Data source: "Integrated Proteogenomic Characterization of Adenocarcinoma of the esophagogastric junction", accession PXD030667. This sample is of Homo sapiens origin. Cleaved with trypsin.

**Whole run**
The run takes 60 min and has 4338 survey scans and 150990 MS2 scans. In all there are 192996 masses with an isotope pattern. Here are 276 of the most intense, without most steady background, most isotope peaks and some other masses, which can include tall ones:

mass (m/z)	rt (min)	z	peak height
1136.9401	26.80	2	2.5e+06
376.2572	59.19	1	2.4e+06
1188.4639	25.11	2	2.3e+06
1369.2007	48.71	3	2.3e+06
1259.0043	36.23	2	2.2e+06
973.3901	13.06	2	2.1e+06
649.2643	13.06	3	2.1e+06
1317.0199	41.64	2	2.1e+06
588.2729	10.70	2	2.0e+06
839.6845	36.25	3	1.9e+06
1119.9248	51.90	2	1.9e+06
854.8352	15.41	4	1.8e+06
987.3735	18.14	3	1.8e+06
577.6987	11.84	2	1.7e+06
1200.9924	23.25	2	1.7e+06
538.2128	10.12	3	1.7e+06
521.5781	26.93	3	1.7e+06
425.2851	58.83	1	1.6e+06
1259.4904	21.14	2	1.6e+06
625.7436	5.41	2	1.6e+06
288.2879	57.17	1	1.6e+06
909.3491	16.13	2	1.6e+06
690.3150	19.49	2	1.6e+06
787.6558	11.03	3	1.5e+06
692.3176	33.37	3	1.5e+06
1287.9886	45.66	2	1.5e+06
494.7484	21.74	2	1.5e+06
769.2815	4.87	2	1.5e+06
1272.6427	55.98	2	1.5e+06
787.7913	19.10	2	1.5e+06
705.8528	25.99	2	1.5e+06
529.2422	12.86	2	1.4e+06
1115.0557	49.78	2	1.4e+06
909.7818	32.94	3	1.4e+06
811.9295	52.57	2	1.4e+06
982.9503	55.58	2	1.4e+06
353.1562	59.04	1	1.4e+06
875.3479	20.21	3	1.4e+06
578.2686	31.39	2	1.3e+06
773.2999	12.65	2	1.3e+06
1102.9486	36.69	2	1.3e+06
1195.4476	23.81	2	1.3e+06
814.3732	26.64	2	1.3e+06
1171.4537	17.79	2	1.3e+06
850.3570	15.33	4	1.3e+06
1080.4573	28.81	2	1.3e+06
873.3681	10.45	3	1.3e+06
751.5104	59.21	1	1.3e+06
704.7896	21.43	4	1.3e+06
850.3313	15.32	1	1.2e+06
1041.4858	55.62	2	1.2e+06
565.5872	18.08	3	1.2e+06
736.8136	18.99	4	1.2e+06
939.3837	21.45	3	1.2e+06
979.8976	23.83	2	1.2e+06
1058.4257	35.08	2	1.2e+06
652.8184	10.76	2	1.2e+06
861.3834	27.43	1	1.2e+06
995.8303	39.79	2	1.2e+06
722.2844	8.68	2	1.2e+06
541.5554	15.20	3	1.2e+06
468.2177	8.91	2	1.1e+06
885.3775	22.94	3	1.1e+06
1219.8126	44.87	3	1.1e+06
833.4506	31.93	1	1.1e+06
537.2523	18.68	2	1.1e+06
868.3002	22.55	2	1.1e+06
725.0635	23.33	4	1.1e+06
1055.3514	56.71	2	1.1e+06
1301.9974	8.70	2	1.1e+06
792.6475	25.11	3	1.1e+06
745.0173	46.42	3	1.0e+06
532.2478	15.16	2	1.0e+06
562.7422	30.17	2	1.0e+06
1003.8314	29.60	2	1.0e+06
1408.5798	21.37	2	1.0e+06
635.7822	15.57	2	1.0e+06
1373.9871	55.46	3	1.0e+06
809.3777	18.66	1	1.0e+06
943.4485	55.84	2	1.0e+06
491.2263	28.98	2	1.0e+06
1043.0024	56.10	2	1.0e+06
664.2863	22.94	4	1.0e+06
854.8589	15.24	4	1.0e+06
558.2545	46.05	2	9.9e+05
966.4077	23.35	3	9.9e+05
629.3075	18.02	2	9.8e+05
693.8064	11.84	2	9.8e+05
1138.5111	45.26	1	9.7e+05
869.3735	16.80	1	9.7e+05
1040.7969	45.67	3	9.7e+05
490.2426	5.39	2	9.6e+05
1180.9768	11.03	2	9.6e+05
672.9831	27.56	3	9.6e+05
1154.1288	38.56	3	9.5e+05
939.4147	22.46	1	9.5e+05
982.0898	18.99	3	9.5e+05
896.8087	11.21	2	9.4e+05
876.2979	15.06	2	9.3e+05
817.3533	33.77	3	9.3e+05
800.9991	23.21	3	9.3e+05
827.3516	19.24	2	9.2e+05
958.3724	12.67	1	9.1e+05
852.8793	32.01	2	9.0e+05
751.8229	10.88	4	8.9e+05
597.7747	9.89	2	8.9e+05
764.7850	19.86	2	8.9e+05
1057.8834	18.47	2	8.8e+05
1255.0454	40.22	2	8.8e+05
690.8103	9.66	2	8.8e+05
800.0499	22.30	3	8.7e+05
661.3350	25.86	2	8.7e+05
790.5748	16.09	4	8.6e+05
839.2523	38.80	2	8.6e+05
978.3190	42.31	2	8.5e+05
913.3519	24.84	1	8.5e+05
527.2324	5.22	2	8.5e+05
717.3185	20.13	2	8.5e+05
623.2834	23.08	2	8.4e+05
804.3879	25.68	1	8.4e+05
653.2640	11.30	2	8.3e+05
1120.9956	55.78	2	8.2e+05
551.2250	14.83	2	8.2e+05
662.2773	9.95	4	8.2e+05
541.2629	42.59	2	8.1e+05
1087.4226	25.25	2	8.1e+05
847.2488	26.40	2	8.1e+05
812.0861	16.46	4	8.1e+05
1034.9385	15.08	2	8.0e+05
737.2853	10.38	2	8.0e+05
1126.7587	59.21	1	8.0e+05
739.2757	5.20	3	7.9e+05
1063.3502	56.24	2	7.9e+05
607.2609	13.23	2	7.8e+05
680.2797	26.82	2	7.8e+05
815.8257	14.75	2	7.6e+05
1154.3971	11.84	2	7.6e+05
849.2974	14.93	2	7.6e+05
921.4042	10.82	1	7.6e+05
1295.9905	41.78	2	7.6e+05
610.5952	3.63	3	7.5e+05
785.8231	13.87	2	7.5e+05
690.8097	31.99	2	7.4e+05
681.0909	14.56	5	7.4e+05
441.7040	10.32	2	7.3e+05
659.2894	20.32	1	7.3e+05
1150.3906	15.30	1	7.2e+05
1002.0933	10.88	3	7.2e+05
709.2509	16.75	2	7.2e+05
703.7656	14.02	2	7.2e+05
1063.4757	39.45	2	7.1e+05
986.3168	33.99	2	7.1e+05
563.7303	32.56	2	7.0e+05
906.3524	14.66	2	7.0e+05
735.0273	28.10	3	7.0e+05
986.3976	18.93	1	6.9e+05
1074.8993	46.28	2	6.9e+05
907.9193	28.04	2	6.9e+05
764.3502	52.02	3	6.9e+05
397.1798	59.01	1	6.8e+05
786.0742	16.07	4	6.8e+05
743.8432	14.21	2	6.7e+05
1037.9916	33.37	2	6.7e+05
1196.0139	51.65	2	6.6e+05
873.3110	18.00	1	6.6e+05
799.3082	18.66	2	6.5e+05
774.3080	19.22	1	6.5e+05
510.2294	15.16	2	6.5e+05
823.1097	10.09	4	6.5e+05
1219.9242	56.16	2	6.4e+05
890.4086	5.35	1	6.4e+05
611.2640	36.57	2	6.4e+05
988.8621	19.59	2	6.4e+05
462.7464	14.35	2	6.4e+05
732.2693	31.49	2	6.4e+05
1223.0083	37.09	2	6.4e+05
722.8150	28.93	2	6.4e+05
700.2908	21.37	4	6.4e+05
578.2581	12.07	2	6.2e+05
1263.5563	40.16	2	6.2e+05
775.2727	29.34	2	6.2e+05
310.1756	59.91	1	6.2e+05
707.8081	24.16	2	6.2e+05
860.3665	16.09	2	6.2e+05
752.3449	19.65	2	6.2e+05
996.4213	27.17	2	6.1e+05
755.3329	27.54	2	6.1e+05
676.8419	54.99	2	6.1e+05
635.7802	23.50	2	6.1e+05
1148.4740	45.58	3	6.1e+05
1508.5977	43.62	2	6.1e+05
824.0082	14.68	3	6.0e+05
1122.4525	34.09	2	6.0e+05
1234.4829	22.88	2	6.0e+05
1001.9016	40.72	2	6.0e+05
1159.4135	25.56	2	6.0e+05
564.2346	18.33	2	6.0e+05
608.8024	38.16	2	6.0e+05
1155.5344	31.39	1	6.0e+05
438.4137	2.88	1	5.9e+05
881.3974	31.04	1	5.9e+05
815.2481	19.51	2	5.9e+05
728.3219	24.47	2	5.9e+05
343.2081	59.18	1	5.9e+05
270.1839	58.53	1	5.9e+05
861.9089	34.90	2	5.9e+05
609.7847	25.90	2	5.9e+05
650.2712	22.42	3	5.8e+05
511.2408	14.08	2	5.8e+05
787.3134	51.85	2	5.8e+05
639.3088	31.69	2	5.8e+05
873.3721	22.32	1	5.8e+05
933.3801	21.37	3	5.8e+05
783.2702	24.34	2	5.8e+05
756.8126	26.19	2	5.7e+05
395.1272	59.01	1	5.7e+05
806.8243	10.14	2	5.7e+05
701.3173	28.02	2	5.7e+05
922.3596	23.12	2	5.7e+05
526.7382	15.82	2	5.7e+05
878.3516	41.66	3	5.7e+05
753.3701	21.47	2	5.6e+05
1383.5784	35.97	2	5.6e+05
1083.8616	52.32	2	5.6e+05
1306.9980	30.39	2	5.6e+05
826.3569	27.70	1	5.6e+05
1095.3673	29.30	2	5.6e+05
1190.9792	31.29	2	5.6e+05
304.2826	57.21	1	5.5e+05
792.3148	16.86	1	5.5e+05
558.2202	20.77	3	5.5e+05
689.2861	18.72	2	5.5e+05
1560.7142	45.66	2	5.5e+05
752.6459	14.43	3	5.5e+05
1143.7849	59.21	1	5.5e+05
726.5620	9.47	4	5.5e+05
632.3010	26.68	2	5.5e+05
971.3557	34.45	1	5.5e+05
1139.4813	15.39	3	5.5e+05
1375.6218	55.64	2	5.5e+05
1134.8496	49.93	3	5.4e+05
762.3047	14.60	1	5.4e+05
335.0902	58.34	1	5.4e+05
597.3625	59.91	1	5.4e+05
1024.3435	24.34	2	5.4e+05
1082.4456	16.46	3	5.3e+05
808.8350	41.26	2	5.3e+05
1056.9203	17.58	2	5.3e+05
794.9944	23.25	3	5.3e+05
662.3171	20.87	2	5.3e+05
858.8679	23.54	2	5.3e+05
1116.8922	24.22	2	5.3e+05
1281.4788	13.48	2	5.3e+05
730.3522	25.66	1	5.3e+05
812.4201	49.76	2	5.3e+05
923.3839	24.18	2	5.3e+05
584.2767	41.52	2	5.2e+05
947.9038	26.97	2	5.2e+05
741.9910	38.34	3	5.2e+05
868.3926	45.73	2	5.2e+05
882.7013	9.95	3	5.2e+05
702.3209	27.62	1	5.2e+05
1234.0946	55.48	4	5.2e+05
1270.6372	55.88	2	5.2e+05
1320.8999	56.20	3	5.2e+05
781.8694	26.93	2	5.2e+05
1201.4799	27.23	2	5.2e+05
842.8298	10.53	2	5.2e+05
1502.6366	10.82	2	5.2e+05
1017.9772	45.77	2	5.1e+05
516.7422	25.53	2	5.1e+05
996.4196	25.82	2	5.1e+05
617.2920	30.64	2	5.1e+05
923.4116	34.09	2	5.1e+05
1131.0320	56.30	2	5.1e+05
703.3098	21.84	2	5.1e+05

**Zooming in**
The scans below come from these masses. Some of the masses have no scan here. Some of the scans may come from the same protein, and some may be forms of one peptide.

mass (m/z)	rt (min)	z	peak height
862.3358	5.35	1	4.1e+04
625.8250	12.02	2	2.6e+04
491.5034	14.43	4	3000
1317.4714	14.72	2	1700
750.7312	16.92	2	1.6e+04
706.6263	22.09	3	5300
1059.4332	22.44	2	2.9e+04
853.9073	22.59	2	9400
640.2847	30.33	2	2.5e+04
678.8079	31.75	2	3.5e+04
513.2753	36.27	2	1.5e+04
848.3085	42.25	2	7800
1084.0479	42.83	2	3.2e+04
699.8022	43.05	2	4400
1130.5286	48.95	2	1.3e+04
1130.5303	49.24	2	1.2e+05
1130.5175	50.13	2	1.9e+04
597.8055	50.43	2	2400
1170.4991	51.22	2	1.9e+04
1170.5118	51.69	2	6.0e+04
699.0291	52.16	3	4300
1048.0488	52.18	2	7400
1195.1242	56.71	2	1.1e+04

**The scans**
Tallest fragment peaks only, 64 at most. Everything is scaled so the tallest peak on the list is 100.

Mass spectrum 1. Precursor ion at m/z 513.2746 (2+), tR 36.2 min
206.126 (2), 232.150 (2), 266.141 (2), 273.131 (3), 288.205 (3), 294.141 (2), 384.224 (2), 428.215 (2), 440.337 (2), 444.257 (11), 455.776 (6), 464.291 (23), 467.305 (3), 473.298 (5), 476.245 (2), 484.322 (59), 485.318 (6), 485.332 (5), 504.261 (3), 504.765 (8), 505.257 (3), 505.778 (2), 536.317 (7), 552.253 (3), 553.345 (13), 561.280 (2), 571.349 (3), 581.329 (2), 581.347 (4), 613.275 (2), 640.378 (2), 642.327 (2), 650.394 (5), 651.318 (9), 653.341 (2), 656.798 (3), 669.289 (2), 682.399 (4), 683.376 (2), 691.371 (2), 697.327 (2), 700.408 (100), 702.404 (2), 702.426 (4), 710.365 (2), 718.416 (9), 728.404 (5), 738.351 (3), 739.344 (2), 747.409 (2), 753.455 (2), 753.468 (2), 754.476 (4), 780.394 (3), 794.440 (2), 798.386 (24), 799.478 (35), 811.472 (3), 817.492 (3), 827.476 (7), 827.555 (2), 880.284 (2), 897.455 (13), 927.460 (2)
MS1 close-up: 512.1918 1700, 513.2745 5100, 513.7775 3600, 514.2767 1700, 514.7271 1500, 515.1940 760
Ions assigned:
y2 288.205
b4-H3PO4 444.257
precursor-H3PO4^2+ 464.291
y4 484.322
precursor-NH3^2+ 504.765
y5-H3PO4 553.345
b6-H3PO4 640.378
y5 651.318
y6-H3PO4 700.408
a6 710.365
b6 738.351
b7-H3PO4 753.468
y6 798.386
y7-H3PO4 799.478
y7 897.455
What it could be: {"KVFS(+79.97)PVIR": 0.99}
From: Protein capicua homolog (CIC, Q96RK0)

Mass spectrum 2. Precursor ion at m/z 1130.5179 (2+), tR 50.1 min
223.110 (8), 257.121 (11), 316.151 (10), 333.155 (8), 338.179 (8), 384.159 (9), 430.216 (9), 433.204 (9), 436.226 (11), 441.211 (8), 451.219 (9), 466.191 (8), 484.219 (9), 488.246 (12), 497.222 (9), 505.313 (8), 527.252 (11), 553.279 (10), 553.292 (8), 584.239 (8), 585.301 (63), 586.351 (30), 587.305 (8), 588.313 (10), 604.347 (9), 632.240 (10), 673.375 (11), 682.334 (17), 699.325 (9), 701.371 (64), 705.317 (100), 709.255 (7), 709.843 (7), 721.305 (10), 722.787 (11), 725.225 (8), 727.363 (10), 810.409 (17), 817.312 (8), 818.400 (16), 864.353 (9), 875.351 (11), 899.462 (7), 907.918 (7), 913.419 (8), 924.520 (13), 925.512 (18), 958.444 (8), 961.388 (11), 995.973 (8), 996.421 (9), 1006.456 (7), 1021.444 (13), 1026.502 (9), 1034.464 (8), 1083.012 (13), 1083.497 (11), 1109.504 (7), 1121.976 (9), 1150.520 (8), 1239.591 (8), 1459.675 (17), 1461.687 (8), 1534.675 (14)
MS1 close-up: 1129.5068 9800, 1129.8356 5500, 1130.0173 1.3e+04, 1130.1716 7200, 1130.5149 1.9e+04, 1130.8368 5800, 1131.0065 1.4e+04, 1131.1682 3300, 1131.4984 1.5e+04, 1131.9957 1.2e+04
Ions assigned:
a2 223.110
b4 527.252
y5 586.351
y6 673.375
b6 727.363
y9 924.520
What it could be: {"SYLYLSPSGNSS(+79.97)PPGSPTLQK": 0.60, "SYLYLS(+79.97)PSGNSSPPGSPTLQK": 0.15, "SYLYLSPSGNS(+79.97)SPPGSPTLQK": 0.10}
Same sequence; the site is what is uncertain.
From: Tumor protein D52 (TPD52, P55327)

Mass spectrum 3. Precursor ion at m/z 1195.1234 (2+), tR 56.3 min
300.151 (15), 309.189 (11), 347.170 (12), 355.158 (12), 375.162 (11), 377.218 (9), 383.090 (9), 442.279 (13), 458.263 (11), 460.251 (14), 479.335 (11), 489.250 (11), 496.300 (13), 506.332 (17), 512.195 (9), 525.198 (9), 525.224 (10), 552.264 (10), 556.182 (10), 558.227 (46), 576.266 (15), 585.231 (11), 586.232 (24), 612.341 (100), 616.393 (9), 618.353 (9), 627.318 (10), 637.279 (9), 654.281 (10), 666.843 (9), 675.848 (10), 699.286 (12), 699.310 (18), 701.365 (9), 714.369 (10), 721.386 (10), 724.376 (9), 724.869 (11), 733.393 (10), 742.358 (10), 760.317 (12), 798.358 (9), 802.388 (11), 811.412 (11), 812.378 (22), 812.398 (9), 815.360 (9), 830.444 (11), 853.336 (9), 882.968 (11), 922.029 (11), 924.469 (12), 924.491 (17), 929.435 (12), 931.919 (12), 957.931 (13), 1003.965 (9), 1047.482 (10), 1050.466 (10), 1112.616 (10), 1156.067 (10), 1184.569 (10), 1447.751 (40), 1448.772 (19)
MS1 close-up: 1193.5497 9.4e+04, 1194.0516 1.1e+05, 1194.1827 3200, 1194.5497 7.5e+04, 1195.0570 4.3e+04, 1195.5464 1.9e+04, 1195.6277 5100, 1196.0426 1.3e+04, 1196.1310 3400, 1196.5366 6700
Ions assigned:
y4 458.263
b5-H2O 585.231
b5-NH3 586.232
y6 612.341
b6-H3PO4 618.353
y13^2+ 627.318
y14-H2O^2+ 666.843
y14^2+ 675.848
b6-NH3 699.310
y15^2+ 724.376
b7-H2O 811.412
b7-NH3 812.398
b8-H2O 924.491
y15 1447.751
What it could be: {"QPS(+79.97)PLLLLPPPAGLTSDPGPSVR": 0.90}
From: Protein capicua homolog (CIC, Q96RK0)

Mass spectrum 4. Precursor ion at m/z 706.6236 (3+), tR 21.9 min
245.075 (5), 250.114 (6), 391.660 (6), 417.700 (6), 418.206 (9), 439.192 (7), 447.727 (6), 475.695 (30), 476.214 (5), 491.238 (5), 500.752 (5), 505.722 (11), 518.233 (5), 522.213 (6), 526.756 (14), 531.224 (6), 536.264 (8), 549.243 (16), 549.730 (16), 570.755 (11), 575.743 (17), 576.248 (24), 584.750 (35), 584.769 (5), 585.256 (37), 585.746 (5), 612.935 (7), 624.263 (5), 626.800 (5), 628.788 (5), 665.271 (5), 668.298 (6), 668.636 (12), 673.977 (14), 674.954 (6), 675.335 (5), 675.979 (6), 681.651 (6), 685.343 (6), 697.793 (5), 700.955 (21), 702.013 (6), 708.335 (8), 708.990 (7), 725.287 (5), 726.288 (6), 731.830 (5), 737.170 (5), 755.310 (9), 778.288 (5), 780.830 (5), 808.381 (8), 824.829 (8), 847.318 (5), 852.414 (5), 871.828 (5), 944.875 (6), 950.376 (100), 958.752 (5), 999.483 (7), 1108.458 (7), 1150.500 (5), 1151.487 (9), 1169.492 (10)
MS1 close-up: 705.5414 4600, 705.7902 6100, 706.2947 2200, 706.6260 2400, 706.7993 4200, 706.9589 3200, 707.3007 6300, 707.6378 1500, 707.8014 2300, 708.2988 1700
Ions assigned:
internal ED 245.075
b6^2+ 391.660
b7-H2O^2+ 439.192
y8^2+ 475.695
b8^2+ 505.722
b9^2+ 549.243
b10-H2O^2+ 575.743
b10-NH3^2+ 576.248
b10^2+ 584.750
b10^2+ iso1 585.256
b11-H2O^2+ 624.263
precursor-H3PO4^3+ 673.977
b12^2+ 697.793
precursor-NH3^3+ 700.955
y13^2+ 726.288
b13^2+ 755.310
y8-H3PO4 852.414
y8 950.376
b9-H3PO4 999.483
y10 1108.458
b10-H2O 1150.500
b10-NH3 1151.487
What it could be: {"RKNS(+79.97)TDLDSAPEDPTS(+79.97)PK": 0.35, "RKNS(+79.97)TDLDSAPEDPT(+79.97)SPK": 0.20, "RKNST(+79.97)DLDSAPEDPTS(+79.97)PK": 0.20, "RKNST(+79.97)DLDSAPEDPT(+79.97)SPK": 0.10}
Same sequence; the site is what is uncertain.
From: Protein capicua homolog (CIC, Q96RK0)

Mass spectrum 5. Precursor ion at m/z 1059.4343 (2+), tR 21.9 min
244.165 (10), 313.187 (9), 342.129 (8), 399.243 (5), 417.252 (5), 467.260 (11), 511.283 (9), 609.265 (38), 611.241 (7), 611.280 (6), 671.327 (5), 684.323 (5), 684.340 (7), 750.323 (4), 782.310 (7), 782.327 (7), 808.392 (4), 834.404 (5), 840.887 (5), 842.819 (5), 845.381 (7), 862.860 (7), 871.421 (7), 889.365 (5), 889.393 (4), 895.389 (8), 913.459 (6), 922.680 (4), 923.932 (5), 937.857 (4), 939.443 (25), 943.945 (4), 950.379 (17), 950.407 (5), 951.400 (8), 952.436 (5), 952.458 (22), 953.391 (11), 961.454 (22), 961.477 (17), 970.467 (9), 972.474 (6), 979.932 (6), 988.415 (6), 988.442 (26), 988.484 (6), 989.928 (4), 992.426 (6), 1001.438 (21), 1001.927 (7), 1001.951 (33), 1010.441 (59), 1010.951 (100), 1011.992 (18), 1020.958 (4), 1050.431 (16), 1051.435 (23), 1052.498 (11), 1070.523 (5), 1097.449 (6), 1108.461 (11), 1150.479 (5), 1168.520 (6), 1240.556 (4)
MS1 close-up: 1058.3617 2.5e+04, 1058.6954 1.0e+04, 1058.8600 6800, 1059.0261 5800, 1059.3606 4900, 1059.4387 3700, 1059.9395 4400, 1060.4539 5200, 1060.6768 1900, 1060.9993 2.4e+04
Ions assigned:
y2 244.165
y3-H3PO4 313.187
internal PED 342.129
b3 399.243
y5-H3PO4 511.283
y5 609.265
b6-H3PO4 684.340
b6 782.327
b7 895.389
b16^2+ 937.857
y8 950.379
b8-H2O 992.426
b8 1010.441
precursor-H2O^2+ 1050.431
b10-H3PO4 1070.523
b9 1097.449
y10 1108.461
b10-H2O 1150.479
b10 1168.520
What it could be: {"RKNS(+79.97)TDLDSAPEDPTS(+79.97)PK": 0.65, "RKNST(+79.97)DLDSAPEDPTS(+79.97)PK": 0.30}
Same sequence; the site is what is uncertain.
From: Protein capicua homolog (CIC, Q96RK0)

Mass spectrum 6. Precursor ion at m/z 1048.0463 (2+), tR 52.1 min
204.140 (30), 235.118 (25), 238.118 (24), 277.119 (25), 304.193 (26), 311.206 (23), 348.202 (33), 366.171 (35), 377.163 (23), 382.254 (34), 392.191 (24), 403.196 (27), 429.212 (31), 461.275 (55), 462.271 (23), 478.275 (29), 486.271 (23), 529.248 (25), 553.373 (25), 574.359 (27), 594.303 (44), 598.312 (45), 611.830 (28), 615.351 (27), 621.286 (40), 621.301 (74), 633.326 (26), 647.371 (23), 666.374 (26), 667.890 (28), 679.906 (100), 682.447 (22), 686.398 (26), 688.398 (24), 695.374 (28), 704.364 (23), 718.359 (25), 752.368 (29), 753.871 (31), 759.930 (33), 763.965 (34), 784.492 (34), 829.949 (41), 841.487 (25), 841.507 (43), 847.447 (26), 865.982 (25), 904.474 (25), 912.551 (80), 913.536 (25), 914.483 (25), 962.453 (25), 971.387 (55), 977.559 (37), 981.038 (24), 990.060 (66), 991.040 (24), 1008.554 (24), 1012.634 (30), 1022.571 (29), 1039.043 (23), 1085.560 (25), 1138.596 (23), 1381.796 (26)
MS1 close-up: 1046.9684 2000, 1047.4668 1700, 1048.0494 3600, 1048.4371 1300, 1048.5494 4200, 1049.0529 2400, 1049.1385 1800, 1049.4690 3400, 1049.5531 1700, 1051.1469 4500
Ions assigned:
internal PHL 348.202
y5 461.275
y6 574.359
y14^2+ 679.906
b16-H2O^2+ 752.368
y16^2+ 763.965
y8 784.492
y9 841.507
y10 912.551
b10 971.387
precursor-H2O^2+ 1039.043
b12-H3PO4 1085.560
What it could be: {"S(+79.97)AAATSPAPHLVAGPLLGTVGK": 0.80, "SAAATS(+79.97)PAPHLVAGPLLGTVGK": 0.05}
Same sequence; the site is what is uncertain.
From: Protein capicua homolog (CIC, Q96RK0)

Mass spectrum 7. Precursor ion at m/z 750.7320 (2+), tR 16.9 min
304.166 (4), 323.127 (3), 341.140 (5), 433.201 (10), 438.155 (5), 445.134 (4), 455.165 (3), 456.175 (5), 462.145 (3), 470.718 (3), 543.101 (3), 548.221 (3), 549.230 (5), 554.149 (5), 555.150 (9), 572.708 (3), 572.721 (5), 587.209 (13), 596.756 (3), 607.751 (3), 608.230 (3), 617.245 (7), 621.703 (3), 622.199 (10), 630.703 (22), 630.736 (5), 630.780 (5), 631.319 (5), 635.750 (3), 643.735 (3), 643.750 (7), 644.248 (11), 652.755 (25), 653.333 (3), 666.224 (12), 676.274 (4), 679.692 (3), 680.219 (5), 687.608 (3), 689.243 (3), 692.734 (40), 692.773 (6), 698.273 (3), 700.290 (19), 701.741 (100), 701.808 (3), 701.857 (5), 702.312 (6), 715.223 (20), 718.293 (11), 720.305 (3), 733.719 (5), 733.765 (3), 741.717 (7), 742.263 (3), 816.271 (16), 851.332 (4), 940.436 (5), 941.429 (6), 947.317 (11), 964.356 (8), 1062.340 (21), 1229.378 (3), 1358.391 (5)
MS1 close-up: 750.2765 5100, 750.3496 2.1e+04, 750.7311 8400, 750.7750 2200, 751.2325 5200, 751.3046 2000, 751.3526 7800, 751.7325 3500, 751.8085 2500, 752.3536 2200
Ions assigned:
y2 304.166
b4-H3PO4 341.140
y3 433.201
b5-H3PO4 456.175
y4 548.221
b5 554.149
b6-H3PO4 587.209
y5-H3PO4 617.245
y10-H3PO4^2+ 630.703
y11-H3PO4^2+ 666.224
y10^2+ 679.692
precursor-H3PO4^2+ 701.741
y5 715.223
y6-H3PO4 718.293
precursor-H2O^2+ 741.717
y6 816.271
y7 947.317
y8-H3PO4 964.356
y8 1062.340
y10 1358.391
What it could be: {"AAS(+79.97)EDMTS(+79.97)DEER": 0.98}
From: Protein capicua homolog (CIC, Q96RK0)

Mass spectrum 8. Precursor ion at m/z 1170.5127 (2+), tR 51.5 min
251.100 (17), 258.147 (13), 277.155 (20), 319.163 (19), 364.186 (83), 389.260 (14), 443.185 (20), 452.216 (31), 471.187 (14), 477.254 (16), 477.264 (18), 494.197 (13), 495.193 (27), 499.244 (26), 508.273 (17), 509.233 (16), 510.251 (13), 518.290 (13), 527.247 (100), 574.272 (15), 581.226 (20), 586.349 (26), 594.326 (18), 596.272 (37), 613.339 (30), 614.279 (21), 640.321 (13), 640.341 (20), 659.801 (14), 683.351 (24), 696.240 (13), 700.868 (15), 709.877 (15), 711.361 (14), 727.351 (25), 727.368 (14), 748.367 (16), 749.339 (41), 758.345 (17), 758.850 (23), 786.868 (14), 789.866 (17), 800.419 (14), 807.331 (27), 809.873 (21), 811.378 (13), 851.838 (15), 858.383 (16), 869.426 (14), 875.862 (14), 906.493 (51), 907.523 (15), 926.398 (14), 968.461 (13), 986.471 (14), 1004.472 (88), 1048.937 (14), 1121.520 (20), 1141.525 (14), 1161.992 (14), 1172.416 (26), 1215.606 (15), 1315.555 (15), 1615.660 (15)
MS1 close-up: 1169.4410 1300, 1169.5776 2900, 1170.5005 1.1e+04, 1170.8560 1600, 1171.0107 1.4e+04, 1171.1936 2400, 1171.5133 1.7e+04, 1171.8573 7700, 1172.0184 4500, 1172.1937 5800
Ions assigned:
b2 251.100
y2-NH3 258.147
b3 364.186
internal PSGNS 443.185
internal LYLS 477.264
b4-H2O 509.233
b4 527.247
y5 586.349
b5 640.341
b6 727.368
y15-H3PO4^2+ 758.345
y15-H3PO4^2+ iso1 758.850
y15^2+ 807.331
y17-H3PO4^2+ 858.383
y9-H3PO4 906.493
b9 968.461
y9-H2O 986.471
y9 1004.472
precursor-H3PO4^2+ 1121.520
precursor-NH3^2+ 1161.992
What it could be: {"SYLYLSPSGNSS(+79.97)PPGS(+79.97)PTLQK": 0.60, "SYLYLSPS(+79.97)GNSSPPGS(+79.97)PTLQK": 0.15, "SYLYLSPSGNS(+79.97)SPPGS(+79.97)PTLQK": 0.10}
Same sequence; the site is what is uncertain.
From: Tumor protein D52 (TPD52, P55327)

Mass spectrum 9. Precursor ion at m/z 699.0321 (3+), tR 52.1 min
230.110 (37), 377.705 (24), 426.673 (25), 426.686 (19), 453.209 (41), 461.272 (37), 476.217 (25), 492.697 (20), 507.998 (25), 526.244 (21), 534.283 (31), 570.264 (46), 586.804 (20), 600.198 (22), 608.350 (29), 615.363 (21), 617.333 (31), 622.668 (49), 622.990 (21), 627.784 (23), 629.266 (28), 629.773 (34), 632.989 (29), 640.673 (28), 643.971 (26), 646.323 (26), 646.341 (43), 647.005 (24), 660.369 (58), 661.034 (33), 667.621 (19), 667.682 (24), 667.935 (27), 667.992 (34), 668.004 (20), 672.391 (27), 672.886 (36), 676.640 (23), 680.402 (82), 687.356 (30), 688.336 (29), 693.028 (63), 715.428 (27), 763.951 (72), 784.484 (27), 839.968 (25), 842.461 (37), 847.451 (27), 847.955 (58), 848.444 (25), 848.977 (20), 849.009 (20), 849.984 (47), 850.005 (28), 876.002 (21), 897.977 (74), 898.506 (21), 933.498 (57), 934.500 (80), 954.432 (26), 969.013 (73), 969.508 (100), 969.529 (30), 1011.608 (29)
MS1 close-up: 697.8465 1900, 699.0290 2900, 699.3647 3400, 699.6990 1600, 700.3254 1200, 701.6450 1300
Ions assigned:
b3 230.110
y5 461.272
internal PAPHLV 615.363
y19^3+ 622.668
y20^3+ 646.341
precursor-H2O^3+ 693.028
y15^2+ 715.428
y16^2+ 763.951
y8 784.484
y17^2+ 847.451
b19-H3PO4^2+ 847.955
y18-H3PO4^2+ 848.977
y18^2+ 897.977
y19^2+ 933.498
y20^2+ 969.013
y20^2+ iso1 969.508
y11 1011.608
What it could be: {"SAAATS(+79.97)PAPHLVAGPLLGTVGK": 0.90}
From: Protein capicua homolog (CIC, Q96RK0)

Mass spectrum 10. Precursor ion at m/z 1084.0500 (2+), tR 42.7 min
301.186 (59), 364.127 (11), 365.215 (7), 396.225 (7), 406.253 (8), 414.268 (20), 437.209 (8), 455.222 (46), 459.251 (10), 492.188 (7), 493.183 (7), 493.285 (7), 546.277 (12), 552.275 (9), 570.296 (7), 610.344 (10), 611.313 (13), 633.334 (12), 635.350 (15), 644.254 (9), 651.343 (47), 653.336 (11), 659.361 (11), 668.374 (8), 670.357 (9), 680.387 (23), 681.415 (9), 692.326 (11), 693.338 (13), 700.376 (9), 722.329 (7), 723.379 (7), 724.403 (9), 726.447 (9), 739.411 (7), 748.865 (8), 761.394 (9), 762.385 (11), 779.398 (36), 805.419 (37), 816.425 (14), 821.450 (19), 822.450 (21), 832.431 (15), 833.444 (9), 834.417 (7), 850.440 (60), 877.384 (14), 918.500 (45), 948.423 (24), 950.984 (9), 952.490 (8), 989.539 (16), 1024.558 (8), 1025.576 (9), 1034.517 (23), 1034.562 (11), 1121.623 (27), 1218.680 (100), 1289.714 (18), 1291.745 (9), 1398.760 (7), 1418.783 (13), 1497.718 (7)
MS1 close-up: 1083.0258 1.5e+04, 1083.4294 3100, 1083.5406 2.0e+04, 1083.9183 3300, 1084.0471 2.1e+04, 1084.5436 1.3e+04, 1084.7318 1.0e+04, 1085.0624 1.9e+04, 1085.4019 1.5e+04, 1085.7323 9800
Ions assigned:
y3 301.186
internal VS(+79.97)P 364.127
y4 414.268
b5-H3PO4 455.222
b6-H3PO4 552.275
b7-H3PO4 651.343
y15-H2O^2+ 700.376
y7 726.447
b8-H3PO4 779.398
b9-H3PO4 850.440
b8 877.384
b9 948.423
y11 1024.558
precursor-H3PO4^2+ 1034.562
y12 1121.623
y13 1218.680
y14 1289.714
What it could be: {"AQSVS(+79.97)PVQAPPPGGSAQLLPGK with an M+1 precursor": 0.80, "AQS(+79.97)VSPVQAPPPGGSAQLLPGK with an M+1 precursor": 0.10}
Same sequence; the site is what is uncertain.
From: Protein capicua homolog (CIC, Q96RK0)

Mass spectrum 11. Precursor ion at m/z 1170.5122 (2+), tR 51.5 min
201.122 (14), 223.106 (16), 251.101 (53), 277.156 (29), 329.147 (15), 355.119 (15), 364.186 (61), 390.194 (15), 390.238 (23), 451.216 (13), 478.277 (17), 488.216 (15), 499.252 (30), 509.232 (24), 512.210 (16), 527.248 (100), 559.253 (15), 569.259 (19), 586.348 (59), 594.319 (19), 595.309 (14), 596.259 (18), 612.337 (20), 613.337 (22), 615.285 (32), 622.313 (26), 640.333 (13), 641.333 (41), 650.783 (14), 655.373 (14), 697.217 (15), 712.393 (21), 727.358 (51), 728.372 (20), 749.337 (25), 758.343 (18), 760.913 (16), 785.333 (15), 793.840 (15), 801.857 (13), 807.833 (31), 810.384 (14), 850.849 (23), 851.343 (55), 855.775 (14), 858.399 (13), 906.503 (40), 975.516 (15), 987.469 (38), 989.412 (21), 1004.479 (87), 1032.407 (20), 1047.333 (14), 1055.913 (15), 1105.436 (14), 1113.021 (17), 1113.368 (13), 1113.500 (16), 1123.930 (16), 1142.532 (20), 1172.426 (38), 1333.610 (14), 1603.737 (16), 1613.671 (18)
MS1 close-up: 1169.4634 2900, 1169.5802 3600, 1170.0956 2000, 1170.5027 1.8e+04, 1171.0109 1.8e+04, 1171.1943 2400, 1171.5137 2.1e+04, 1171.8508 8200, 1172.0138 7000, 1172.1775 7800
Ions assigned:
internal LS 201.122
a2 223.106
b2 251.101
internal YL 277.156
internal SPSG 329.147
b3 364.186
internal LYL 390.238
a4 499.252
b4-H2O 509.232
b4 527.248
y5 586.348
a5 612.337
b5-H2O 622.313
b5 640.333
y6-H3PO4 655.373
y7-H3PO4 712.393
b6 727.358
y15-H3PO4^2+ 758.343
y16-H3PO4^2+ 801.857
y7 810.384
y16^2+ 850.849
y17-H3PO4^2+ 858.399
y9-H3PO4 906.503
y9-NH3 987.469
y9 1004.479
y15 1613.671
What it could be: {"SYLYLSPSGNSS(+79.97)PPGS(+79.97)PTLQK": 0.55, "SYLYLSPS(+79.97)GNSSPPGS(+79.97)PTLQK": 0.20, "SYLYLSPSGNS(+79.97)SPPGS(+79.97)PTLQK": 0.10}
Same sequence; the site is what is uncertain.
From: Tumor protein D52 (TPD52, P55327)

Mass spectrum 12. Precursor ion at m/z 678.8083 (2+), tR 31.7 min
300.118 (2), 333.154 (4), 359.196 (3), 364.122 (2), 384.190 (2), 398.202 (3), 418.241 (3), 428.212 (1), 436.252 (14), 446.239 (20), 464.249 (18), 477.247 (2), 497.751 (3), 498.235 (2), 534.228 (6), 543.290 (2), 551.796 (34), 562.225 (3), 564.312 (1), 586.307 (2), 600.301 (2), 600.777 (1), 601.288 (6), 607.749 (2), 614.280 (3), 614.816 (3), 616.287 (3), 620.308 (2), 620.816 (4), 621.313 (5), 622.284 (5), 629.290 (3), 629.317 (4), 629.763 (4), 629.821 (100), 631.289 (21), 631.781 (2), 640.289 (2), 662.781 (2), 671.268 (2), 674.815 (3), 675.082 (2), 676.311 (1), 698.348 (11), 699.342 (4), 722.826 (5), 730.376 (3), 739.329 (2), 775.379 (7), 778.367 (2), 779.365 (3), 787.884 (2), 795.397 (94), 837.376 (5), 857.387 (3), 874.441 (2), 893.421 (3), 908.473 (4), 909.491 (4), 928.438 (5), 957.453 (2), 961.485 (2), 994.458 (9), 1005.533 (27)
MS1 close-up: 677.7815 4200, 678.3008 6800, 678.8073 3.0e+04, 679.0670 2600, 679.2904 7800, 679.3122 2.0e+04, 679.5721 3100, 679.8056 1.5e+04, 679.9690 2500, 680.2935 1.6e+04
Ions assigned:
y7^2+ 398.202
b5-H3PO4 464.249
a5 534.228
y10^2+ 551.796
b5 562.225
y11-H3PO4^2+ 586.307
y5 601.288
precursor-H3PO4^2+ 629.821
y6 698.348
y7-NH3 778.367
y7 795.397
y8 908.473
y9 1005.533
What it could be: {"SS(+79.97)PPLPPPAEER": 0.95}
From: Protein capicua homolog (CIC, Q96RK0)

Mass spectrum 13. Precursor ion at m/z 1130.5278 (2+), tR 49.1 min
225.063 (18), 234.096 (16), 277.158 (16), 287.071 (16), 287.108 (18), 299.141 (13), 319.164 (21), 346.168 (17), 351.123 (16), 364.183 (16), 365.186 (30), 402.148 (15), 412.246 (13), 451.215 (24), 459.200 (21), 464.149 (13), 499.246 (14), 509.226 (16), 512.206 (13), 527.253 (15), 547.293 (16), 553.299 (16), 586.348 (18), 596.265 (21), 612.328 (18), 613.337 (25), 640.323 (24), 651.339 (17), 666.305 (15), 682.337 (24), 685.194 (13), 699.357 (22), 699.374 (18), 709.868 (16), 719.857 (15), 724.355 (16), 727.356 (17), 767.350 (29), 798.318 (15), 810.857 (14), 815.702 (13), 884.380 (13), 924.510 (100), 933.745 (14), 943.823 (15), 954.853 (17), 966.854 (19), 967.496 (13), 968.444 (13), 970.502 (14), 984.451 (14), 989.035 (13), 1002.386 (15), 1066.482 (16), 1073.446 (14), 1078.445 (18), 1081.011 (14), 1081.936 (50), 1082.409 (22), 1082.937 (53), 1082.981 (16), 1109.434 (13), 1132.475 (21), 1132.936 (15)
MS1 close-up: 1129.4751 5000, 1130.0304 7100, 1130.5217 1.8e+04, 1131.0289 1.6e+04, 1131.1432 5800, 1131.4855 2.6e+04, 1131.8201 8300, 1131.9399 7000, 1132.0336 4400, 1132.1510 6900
Ions assigned:
b3-H2O 346.168
b3 364.183
a4 499.246
b4-H2O 509.226
b4 527.253
internal YLYL 553.299
y5 586.348
a5 612.328
b5 640.323
y13-H2O^2+ 666.305
b6 727.356
y15^2+ 767.350
y16^2+ 810.857
y9 924.510
b9 968.444
What it could be: {"SYLYLSPSGNSS(+79.97)PPGSPTLQK": 0.65, "SYLYLSPSGNS(+79.97)SPPGSPTLQK": 0.10, "SYLYLSPS(+79.97)GNSSPPGSPTLQK": 0.05, "SYLYLS(+79.97)PSGNSSPPGSPTLQK": 0.05}
Same sequence; the site is what is uncertain.
From: Tumor protein D52 (TPD52, P55327)

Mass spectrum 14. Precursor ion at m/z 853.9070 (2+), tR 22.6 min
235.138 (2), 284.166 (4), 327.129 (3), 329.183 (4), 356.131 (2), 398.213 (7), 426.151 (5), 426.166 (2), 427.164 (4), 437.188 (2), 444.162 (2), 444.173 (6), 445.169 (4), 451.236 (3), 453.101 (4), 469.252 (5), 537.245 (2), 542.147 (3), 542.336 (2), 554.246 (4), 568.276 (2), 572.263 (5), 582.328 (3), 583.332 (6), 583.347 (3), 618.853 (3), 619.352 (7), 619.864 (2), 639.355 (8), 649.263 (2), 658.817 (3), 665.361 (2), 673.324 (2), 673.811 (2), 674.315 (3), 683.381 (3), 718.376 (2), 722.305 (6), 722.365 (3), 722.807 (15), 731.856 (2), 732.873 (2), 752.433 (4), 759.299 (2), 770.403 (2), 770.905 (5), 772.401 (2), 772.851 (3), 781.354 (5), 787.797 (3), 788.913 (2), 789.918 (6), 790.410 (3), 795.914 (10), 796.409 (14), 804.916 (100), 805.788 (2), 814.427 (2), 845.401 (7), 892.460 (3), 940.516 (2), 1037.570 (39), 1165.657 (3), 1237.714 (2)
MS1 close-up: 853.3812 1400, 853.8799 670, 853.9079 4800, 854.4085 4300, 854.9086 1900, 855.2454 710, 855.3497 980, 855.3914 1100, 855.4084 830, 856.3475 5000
Ions assigned:
y2 284.166
internal EAK 329.183
y4 398.213
b8-NH3^2+ 426.166
b5-H3PO4 444.173
b4-H2O 453.101
y5 469.252
b5 542.147
b11-H2O^2+ 554.246
b6-H3PO4 572.263
y6 582.328
y12^2+ 583.332
y13^2+ 618.853
y7 639.355
y14^2+ 683.381
y15-NH3^2+ 718.376
b16-H3PO4^2+ 731.856
y8 752.433
y16^2+ 770.403
precursor-H3PO4^2+ 804.916
precursor-NH3^2+ 845.401
y10 940.516
y11 1037.570
y12 1165.657
What it could be: {"S(+79.97)SSEAKPTSLGLAGGHK": 0.80, "SS(+79.97)SEAKPTSLGLAGGHK": 0.10, "SSS(+79.97)EAKPTSLGLAGGHK": 0.05}
Same sequence; the site is what is uncertain.
From: Protein capicua homolog (CIC, Q96RK0)

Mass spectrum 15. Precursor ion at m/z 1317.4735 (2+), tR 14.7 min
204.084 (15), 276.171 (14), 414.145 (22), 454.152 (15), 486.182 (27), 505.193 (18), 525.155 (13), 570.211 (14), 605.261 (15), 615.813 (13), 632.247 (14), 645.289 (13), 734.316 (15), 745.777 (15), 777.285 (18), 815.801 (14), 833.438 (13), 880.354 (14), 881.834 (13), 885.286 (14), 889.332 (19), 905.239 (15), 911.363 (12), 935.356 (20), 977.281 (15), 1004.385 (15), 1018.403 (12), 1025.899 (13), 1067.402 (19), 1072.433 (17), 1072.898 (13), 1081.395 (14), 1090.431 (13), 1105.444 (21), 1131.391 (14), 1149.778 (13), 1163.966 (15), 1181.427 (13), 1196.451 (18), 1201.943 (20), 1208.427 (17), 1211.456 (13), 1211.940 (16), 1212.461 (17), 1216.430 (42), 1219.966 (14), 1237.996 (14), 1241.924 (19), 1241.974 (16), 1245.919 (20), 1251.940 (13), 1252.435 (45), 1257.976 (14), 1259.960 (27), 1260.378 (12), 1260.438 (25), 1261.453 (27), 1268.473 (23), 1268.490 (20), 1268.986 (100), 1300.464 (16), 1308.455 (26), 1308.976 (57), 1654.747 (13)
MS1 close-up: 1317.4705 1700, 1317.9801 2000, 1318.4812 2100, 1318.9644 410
Ions assigned:
y5-H2O 486.182
y6 632.247
b12 1105.444
y24-H3PO4^2+ 1196.451
y23^2+ 1201.943
b24^2+ 1216.430
b25^2+ 1259.960
precursor-H3PO4^2+ 1268.490
precursor-H2O^2+ 1308.455
precursor-NH3^2+ 1308.976
What it could be: {"GSSGSGPDHDHAGQGTES(+79.97)EEQEGDSP": 0.30, "GSSGSGPDHDHAGQGT(+79.97)ESEEQEGDSP": 0.15, "GSSGSGPDHDHAGQGTESEEQEGDS(+79.97)P": 0.10}
Same sequence; the site is what is uncertain.
From: 3',5'-cyclic-AMP phosphodiesterase 7B (PDE7B, Q9NP56), if the peptide is right

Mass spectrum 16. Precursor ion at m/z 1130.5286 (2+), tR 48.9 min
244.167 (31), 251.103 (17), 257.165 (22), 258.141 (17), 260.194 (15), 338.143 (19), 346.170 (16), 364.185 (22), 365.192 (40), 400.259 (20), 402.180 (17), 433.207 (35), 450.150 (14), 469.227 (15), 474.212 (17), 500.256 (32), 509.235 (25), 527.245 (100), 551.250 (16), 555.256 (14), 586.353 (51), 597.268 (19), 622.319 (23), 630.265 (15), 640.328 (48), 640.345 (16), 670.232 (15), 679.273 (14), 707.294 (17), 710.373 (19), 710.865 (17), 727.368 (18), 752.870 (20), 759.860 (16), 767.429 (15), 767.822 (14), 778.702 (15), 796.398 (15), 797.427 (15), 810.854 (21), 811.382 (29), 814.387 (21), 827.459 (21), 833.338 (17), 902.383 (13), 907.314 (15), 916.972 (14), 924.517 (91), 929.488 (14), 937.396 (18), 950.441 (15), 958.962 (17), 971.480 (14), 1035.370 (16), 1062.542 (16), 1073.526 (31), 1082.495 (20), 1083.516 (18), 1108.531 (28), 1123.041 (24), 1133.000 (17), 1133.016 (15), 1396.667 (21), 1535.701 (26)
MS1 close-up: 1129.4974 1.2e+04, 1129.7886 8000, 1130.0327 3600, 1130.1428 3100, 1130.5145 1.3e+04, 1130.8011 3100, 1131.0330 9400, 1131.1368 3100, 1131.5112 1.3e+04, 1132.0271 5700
Ions assigned:
b2 251.103
y2-NH3 258.141
b3-H2O 346.170
b3 364.185
b4-H2O 509.235
b4 527.245
y5 586.353
b5-H2O 622.319
b5 640.328
b6 727.368
y16^2+ 810.854
y8 827.459
y9 924.517
b9-H2O 950.441
b10 1082.495
What it could be: {"SYLYLSPSGNSS(+79.97)PPGSPTLQK": 0.55, "SYLYLS(+79.97)PSGNSSPPGSPTLQK": 0.20, "SYLYLSPSGNS(+79.97)SPPGSPTLQK": 0.10, "SYLYLSPS(+79.97)GNSSPPGSPTLQK": 0.05}
Same sequence; the site is what is uncertain.
From: Tumor protein D52 (TPD52, P55327)

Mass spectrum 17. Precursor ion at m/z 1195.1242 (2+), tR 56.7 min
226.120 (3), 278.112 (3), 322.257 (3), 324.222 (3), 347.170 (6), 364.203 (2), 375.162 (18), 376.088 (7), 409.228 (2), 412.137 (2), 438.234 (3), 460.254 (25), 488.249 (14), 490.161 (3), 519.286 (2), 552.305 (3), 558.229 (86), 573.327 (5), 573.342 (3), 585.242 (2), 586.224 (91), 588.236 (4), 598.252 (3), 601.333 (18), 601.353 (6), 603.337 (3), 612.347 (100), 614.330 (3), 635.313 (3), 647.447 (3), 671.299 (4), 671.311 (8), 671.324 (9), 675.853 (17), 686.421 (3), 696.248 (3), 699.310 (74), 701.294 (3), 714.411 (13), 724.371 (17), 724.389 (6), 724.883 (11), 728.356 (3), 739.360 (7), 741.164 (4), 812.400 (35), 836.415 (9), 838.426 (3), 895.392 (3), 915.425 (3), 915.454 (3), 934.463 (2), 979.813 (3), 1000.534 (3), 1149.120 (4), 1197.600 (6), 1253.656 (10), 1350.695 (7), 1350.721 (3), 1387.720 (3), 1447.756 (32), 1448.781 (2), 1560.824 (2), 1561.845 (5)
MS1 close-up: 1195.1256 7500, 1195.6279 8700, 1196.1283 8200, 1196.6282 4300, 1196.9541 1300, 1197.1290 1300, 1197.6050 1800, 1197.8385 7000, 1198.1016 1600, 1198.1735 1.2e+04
Same precursor as scan 3 and at about the same time. Recurring here: that scan's y6, y14^2+, y15 and y15^2+.
Ions assigned:
b2 226.120
b3-NH3 376.088
internal PGPSV 438.234
b4 490.161
b5-H2O 585.242
b5-NH3 586.224
y6 612.347
internal PLLLLP 647.447
y14^2+ 675.853
b6-NH3 699.310
y15^2+ 724.389
b7-NH3 812.400
y9 915.454
y13 1253.656
y14 1350.695
y15 1447.756
y16 1560.824
What it could be: {"QPS(+79.97)PLLLLPPPAGLTSDPGPSVR": 0.70}
From: Protein capicua homolog (CIC, Q96RK0), if the peptide is right

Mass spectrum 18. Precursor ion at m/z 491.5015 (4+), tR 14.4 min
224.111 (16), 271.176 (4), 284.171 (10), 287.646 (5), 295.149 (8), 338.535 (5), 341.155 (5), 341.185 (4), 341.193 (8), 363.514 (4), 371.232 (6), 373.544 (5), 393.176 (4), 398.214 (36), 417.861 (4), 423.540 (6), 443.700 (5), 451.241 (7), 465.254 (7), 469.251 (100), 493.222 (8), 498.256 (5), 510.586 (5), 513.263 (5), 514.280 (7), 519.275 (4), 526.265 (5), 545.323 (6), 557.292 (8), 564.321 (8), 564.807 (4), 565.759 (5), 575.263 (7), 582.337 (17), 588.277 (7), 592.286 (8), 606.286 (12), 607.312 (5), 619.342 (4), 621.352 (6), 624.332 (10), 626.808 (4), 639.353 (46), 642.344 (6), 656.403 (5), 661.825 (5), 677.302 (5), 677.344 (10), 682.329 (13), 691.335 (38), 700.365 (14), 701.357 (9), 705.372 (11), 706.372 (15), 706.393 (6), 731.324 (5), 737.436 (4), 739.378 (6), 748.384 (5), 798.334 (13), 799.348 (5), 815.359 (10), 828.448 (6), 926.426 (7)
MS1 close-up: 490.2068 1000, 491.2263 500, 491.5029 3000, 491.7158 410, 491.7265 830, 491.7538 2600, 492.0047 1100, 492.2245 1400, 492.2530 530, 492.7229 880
Ions assigned:
y2 284.171
y3 341.193
y4 398.214
y5 469.251
b4-H2O 493.222
b11-H3PO4^2+ 557.292
y6 582.337
b11^2+ 606.286
y7 639.353
b13-H3PO4^2+ 642.344
b13-H2O^2+ 682.329
b13^2+ 691.335
b7-H3PO4 700.365
b14-NH3^2+ 739.378
b7 798.334
b8-H3PO4 828.448
b8 926.426
What it could be: {"KKS(+79.97)SSEAKPTSLGLAGGHK": 0.35, "KKSS(+79.97)SEAKPTSLGLAGGHK": 0.30, "KKSSS(+79.97)EAKPTSLGLAGGHK": 0.30}
Same sequence; the site is what is uncertain.
From: Protein capicua homolog (CIC, Q96RK0)

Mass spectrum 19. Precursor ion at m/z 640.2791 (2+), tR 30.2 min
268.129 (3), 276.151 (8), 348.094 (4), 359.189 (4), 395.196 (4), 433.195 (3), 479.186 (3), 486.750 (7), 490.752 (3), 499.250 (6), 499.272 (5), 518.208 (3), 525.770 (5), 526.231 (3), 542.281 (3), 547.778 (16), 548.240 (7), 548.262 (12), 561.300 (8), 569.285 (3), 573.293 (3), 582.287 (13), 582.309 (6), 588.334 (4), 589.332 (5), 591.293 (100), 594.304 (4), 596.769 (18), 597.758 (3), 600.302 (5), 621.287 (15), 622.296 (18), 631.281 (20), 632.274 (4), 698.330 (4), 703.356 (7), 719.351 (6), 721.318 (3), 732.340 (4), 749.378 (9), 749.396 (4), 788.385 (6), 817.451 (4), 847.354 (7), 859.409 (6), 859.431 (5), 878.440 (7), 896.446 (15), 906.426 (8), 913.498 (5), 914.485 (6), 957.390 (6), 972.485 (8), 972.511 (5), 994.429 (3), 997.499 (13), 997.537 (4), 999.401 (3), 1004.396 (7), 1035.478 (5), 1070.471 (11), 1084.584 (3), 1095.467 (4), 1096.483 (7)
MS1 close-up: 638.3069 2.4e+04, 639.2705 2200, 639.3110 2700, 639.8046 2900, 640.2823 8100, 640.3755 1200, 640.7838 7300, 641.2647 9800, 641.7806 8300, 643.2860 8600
Ions assigned:
b3-H2O 268.129
y2 276.151
y8-H3PO4^2+ 499.250
y9-H3PO4^2+ 547.778
y8^2+ 548.240
b5 561.300
precursor-H3PO4^2+ 591.293
y9^2+ 596.769
y5-H3PO4 621.287
precursor-H2O^2+ 631.281
y6-H3PO4 749.378
y6 847.354
y7-H3PO4 896.446
b8-H3PO4 906.426
y7 994.429
y8-H3PO4 997.499
b8 1004.396
b9-H3PO4 1035.478
y8 1095.467
What it could be: {"SPTFKS(+79.97)FEEK": 0.99}
From: Tumor protein D52 (TPD52, P55327)

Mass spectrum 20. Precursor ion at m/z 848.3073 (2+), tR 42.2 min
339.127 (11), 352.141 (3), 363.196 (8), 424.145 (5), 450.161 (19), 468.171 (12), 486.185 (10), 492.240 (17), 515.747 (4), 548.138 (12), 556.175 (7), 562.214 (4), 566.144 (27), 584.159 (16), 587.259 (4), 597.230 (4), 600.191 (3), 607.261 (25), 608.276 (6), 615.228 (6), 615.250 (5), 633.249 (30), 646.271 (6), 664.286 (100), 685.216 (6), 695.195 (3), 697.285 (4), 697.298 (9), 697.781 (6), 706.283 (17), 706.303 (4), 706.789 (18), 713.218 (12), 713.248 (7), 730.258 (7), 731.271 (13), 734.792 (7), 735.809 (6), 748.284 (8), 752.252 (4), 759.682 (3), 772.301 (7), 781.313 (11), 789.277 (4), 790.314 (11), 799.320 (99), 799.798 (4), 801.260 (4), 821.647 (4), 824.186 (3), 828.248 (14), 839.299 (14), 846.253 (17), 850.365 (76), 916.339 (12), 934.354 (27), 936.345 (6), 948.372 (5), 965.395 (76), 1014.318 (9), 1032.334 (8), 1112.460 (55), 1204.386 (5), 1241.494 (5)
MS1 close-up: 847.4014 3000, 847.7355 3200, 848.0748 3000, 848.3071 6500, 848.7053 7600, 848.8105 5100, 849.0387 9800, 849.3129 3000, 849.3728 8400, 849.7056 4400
Ions assigned:
y3 363.196
b5-H3PO4 486.185
y4 492.240
b5-H2O 566.144
b5 584.159
y5 607.261
b6-H3PO4 633.249
y6-H2O 646.271
y6 664.286
y12-H3PO4^2+ 706.283
y12-H3PO4^2+ iso1 706.789
b6-H2O 713.218
y13-H3PO4^2+ 734.792
b7-H3PO4 748.284
precursor-H3PO4^2+ 799.320
b7-H2O 828.248
precursor-H2O^2+ 839.299
b7 846.253
y7 850.365
b8-H3PO4 934.354
y8-NH3 948.372
y8 965.395
b8-H2O 1014.318
b8 1032.334
y9 1112.460
b10 1204.386
y10 1241.494
What it could be: {"EGS(+79.97)TEFDWGDETSR": 0.80, "EGST(+79.97)EFDWGDETSR": 0.15}
Same sequence; the site is what is uncertain.
From: Protein capicua homolog (CIC, Q96RK0)

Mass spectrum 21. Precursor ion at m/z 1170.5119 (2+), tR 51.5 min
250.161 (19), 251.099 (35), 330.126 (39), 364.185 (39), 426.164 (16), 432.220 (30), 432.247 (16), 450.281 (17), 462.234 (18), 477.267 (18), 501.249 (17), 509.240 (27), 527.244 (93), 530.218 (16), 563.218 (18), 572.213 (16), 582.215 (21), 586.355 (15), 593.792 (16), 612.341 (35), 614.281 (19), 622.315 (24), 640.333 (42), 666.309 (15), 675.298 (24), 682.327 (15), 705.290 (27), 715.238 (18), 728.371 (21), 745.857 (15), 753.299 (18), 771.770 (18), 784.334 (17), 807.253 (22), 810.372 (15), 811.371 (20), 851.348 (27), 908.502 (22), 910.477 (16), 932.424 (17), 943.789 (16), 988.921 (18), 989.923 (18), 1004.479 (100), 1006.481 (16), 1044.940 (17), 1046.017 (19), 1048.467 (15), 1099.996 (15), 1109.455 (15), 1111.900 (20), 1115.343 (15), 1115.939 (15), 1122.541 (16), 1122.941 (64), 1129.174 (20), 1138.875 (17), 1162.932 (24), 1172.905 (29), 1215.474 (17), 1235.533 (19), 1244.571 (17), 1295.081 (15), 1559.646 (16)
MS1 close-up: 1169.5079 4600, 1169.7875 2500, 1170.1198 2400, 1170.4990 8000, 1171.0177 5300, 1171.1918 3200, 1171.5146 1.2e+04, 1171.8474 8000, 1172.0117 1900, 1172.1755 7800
Ions assigned:
b2 251.099
b3 364.185
b4-H2O 509.240
b4 527.244
internal PSGNSS 530.218
y5 586.355
a5 612.341
b5-H2O 622.315
b5 640.333
y13-H2O^2+ 666.309
y13^2+ 675.298
y7 810.372
y18^2+ 988.921
y9 1004.479
What it could be: {"SYLYLS(+79.97)PSGNSSPPGS(+79.97)PTLQK": 0.45, "SYLYLSPSGNSS(+79.97)PPGS(+79.97)PTLQK": 0.25, "SYLYLSPSGNS(+79.97)SPPGS(+79.97)PTLQK": 0.05, "SYLYLSPS(+79.97)GNSSPPGS(+79.97)PTLQK": 0.05}
Same sequence; the site is what is uncertain.
From: Tumor protein D52 (TPD52, P55327)

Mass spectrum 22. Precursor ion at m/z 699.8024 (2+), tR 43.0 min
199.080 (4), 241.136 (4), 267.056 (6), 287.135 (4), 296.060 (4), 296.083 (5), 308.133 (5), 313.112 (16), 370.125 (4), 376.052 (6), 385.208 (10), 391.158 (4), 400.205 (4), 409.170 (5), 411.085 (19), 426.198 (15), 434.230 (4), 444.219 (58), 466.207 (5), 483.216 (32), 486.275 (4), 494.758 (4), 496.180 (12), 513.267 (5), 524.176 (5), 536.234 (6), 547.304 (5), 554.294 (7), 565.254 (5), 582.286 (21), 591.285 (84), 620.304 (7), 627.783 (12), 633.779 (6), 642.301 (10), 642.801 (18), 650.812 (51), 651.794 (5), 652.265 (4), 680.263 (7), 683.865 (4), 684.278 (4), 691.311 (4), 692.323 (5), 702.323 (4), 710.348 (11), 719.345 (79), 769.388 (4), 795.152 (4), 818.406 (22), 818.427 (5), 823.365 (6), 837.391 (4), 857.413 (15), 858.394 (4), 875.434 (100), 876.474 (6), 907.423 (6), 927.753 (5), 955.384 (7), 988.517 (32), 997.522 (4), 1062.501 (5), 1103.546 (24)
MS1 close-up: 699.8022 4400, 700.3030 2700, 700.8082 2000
Ions assigned:
b2 296.060
b3-H3PO4 313.112
internal DLGV 385.208
b3 411.085
b4-H3PO4 426.198
y4 444.219
b5-H3PO4 483.216
y9^2+ 494.758
a4 496.180
b4 524.176
b6-H3PO4 582.286
y5 591.285
precursor-H3PO4^2+ 650.812
a6 652.265
b6 680.263
y6-NH3 702.323
b7-H3PO4 710.348
y6 719.345
y7 818.406
b8-H3PO4 857.413
y8-NH3 858.394
y8 875.434
b8 955.384
y9 988.517
y10 1103.546
What it could be: {"S(+79.97)QDLGVQFPGDR": 0.99}
From: Protein capicua homolog (CIC, Q96RK0)

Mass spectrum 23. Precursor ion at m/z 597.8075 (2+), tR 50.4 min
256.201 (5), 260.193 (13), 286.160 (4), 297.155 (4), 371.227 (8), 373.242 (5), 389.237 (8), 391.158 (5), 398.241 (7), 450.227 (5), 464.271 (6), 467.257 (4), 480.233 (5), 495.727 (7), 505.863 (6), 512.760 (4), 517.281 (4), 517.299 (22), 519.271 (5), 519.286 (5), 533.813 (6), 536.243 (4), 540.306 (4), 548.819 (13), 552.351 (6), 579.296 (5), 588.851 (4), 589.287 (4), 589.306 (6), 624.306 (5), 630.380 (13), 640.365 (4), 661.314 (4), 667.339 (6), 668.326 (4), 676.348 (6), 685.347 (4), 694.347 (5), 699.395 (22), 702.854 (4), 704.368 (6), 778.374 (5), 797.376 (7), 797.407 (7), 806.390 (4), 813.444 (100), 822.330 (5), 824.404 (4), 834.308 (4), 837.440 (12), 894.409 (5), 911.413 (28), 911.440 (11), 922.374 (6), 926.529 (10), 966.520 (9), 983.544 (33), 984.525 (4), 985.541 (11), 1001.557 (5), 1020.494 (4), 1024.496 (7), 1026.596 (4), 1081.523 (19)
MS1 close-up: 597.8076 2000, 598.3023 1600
Ions assigned:
a3 256.201
y2 260.193
y3-H2O 371.227
y3 389.237
b4 398.241
b5-H3PO4 467.257
y8^2+ 512.760
y4 517.299
precursor-H3PO4^2+ 548.819
precursor-NH3^2+ 589.306
y5 630.380
y6-H3PO4 699.395
y6 797.376
b7 806.390
y7-H3PO4 813.444
b8-H3PO4 837.440
y7-NH3 894.409
y7 911.413
y8-H3PO4 926.529
y9-H3PO4 983.544
y8 1024.496
y9 1081.523
What it could be: {"LGINS(+79.97)LQELK": 0.99}
From: Tumor protein D52 (TPD52, P55327)

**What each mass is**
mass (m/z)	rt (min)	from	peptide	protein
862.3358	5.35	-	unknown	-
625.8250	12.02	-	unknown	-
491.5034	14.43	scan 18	KKS(+79.97)SSEAKPTSLGLAGGHK (site uncertain)	CIC
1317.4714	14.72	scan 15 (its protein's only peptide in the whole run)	GSSGSGPDHDHAGQGTES(+79.97)EEQEGDSP (only a guess)	PDE7B, if the peptide is right (rests on one peptide)
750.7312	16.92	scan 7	AAS(+79.97)EDMTS(+79.97)DEER	CIC
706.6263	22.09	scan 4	RKNS(+79.97)TDLDSAPEDPTS(+79.97)PK (site uncertain)	CIC
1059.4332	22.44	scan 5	RKNS(+79.97)TDLDSAPEDPTS(+79.97)PK (site uncertain)	CIC
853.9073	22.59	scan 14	S(+79.97)SSEAKPTSLGLAGGHK (site uncertain)	CIC
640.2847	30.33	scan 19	SPTFKS(+79.97)FEEK	TPD52
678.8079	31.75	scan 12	SS(+79.97)PPLPPPAEER	CIC
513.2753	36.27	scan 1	KVFS(+79.97)PVIR	CIC
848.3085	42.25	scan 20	EGS(+79.97)TEFDWGDETSR (site uncertain)	CIC
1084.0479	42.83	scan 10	AQSVS(+79.97)PVQAPPPGGSAQLLPGK with an M+1 precursor (site uncertain)	CIC
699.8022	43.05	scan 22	S(+79.97)QDLGVQFPGDR	CIC
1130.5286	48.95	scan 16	SYLYLSPSGNSS(+79.97)PPGSPTLQK (site uncertain)	TPD52
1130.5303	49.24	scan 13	SYLYLSPSGNSS(+79.97)PPGSPTLQK (site uncertain)	TPD52
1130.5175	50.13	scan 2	SYLYLSPSGNSS(+79.97)PPGSPTLQK (site uncertain)	TPD52
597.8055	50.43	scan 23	LGINS(+79.97)LQELK	TPD52
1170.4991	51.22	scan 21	SYLYLS(+79.97)PSGNSSPPGS(+79.97)PTLQK (site uncertain)	TPD52
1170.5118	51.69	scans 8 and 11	SYLYLSPSGNSS(+79.97)PPGS(+79.97)PTLQK (site uncertain)	TPD52
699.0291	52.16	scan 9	SAAATS(+79.97)PAPHLVAGPLLGTVGK	CIC
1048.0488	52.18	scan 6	S(+79.97)AAATSPAPHLVAGPLLGTVGK (site uncertain)	CIC
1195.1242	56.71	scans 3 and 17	QPS(+79.97)PLLLLPPPAGLTSDPGPSVR	CIC

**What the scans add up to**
- Scans 1, 3, 4, 5, 6, 7, 9, 10, 12, 14, 18, 20 and 22: 11 peptides of Protein capicua homolog (CIC, Q96RK0). These scans cover residues 227-238, 553-566, 778-800, 1184-1202, 1338-1349, 1402-1409, 1643-1664, 1809-1830, 2154-2165 and 2303-2320 of its 2517 residues. Scan 17 may belong here too.
- Scans 2, 8, 11, 13, 16, 19, 21 and 23: 3 peptides of Tumor protein D52 (TPD52, P55327). These scans cover residues 25-45, 111-120 and 171-180 of its 224 residues.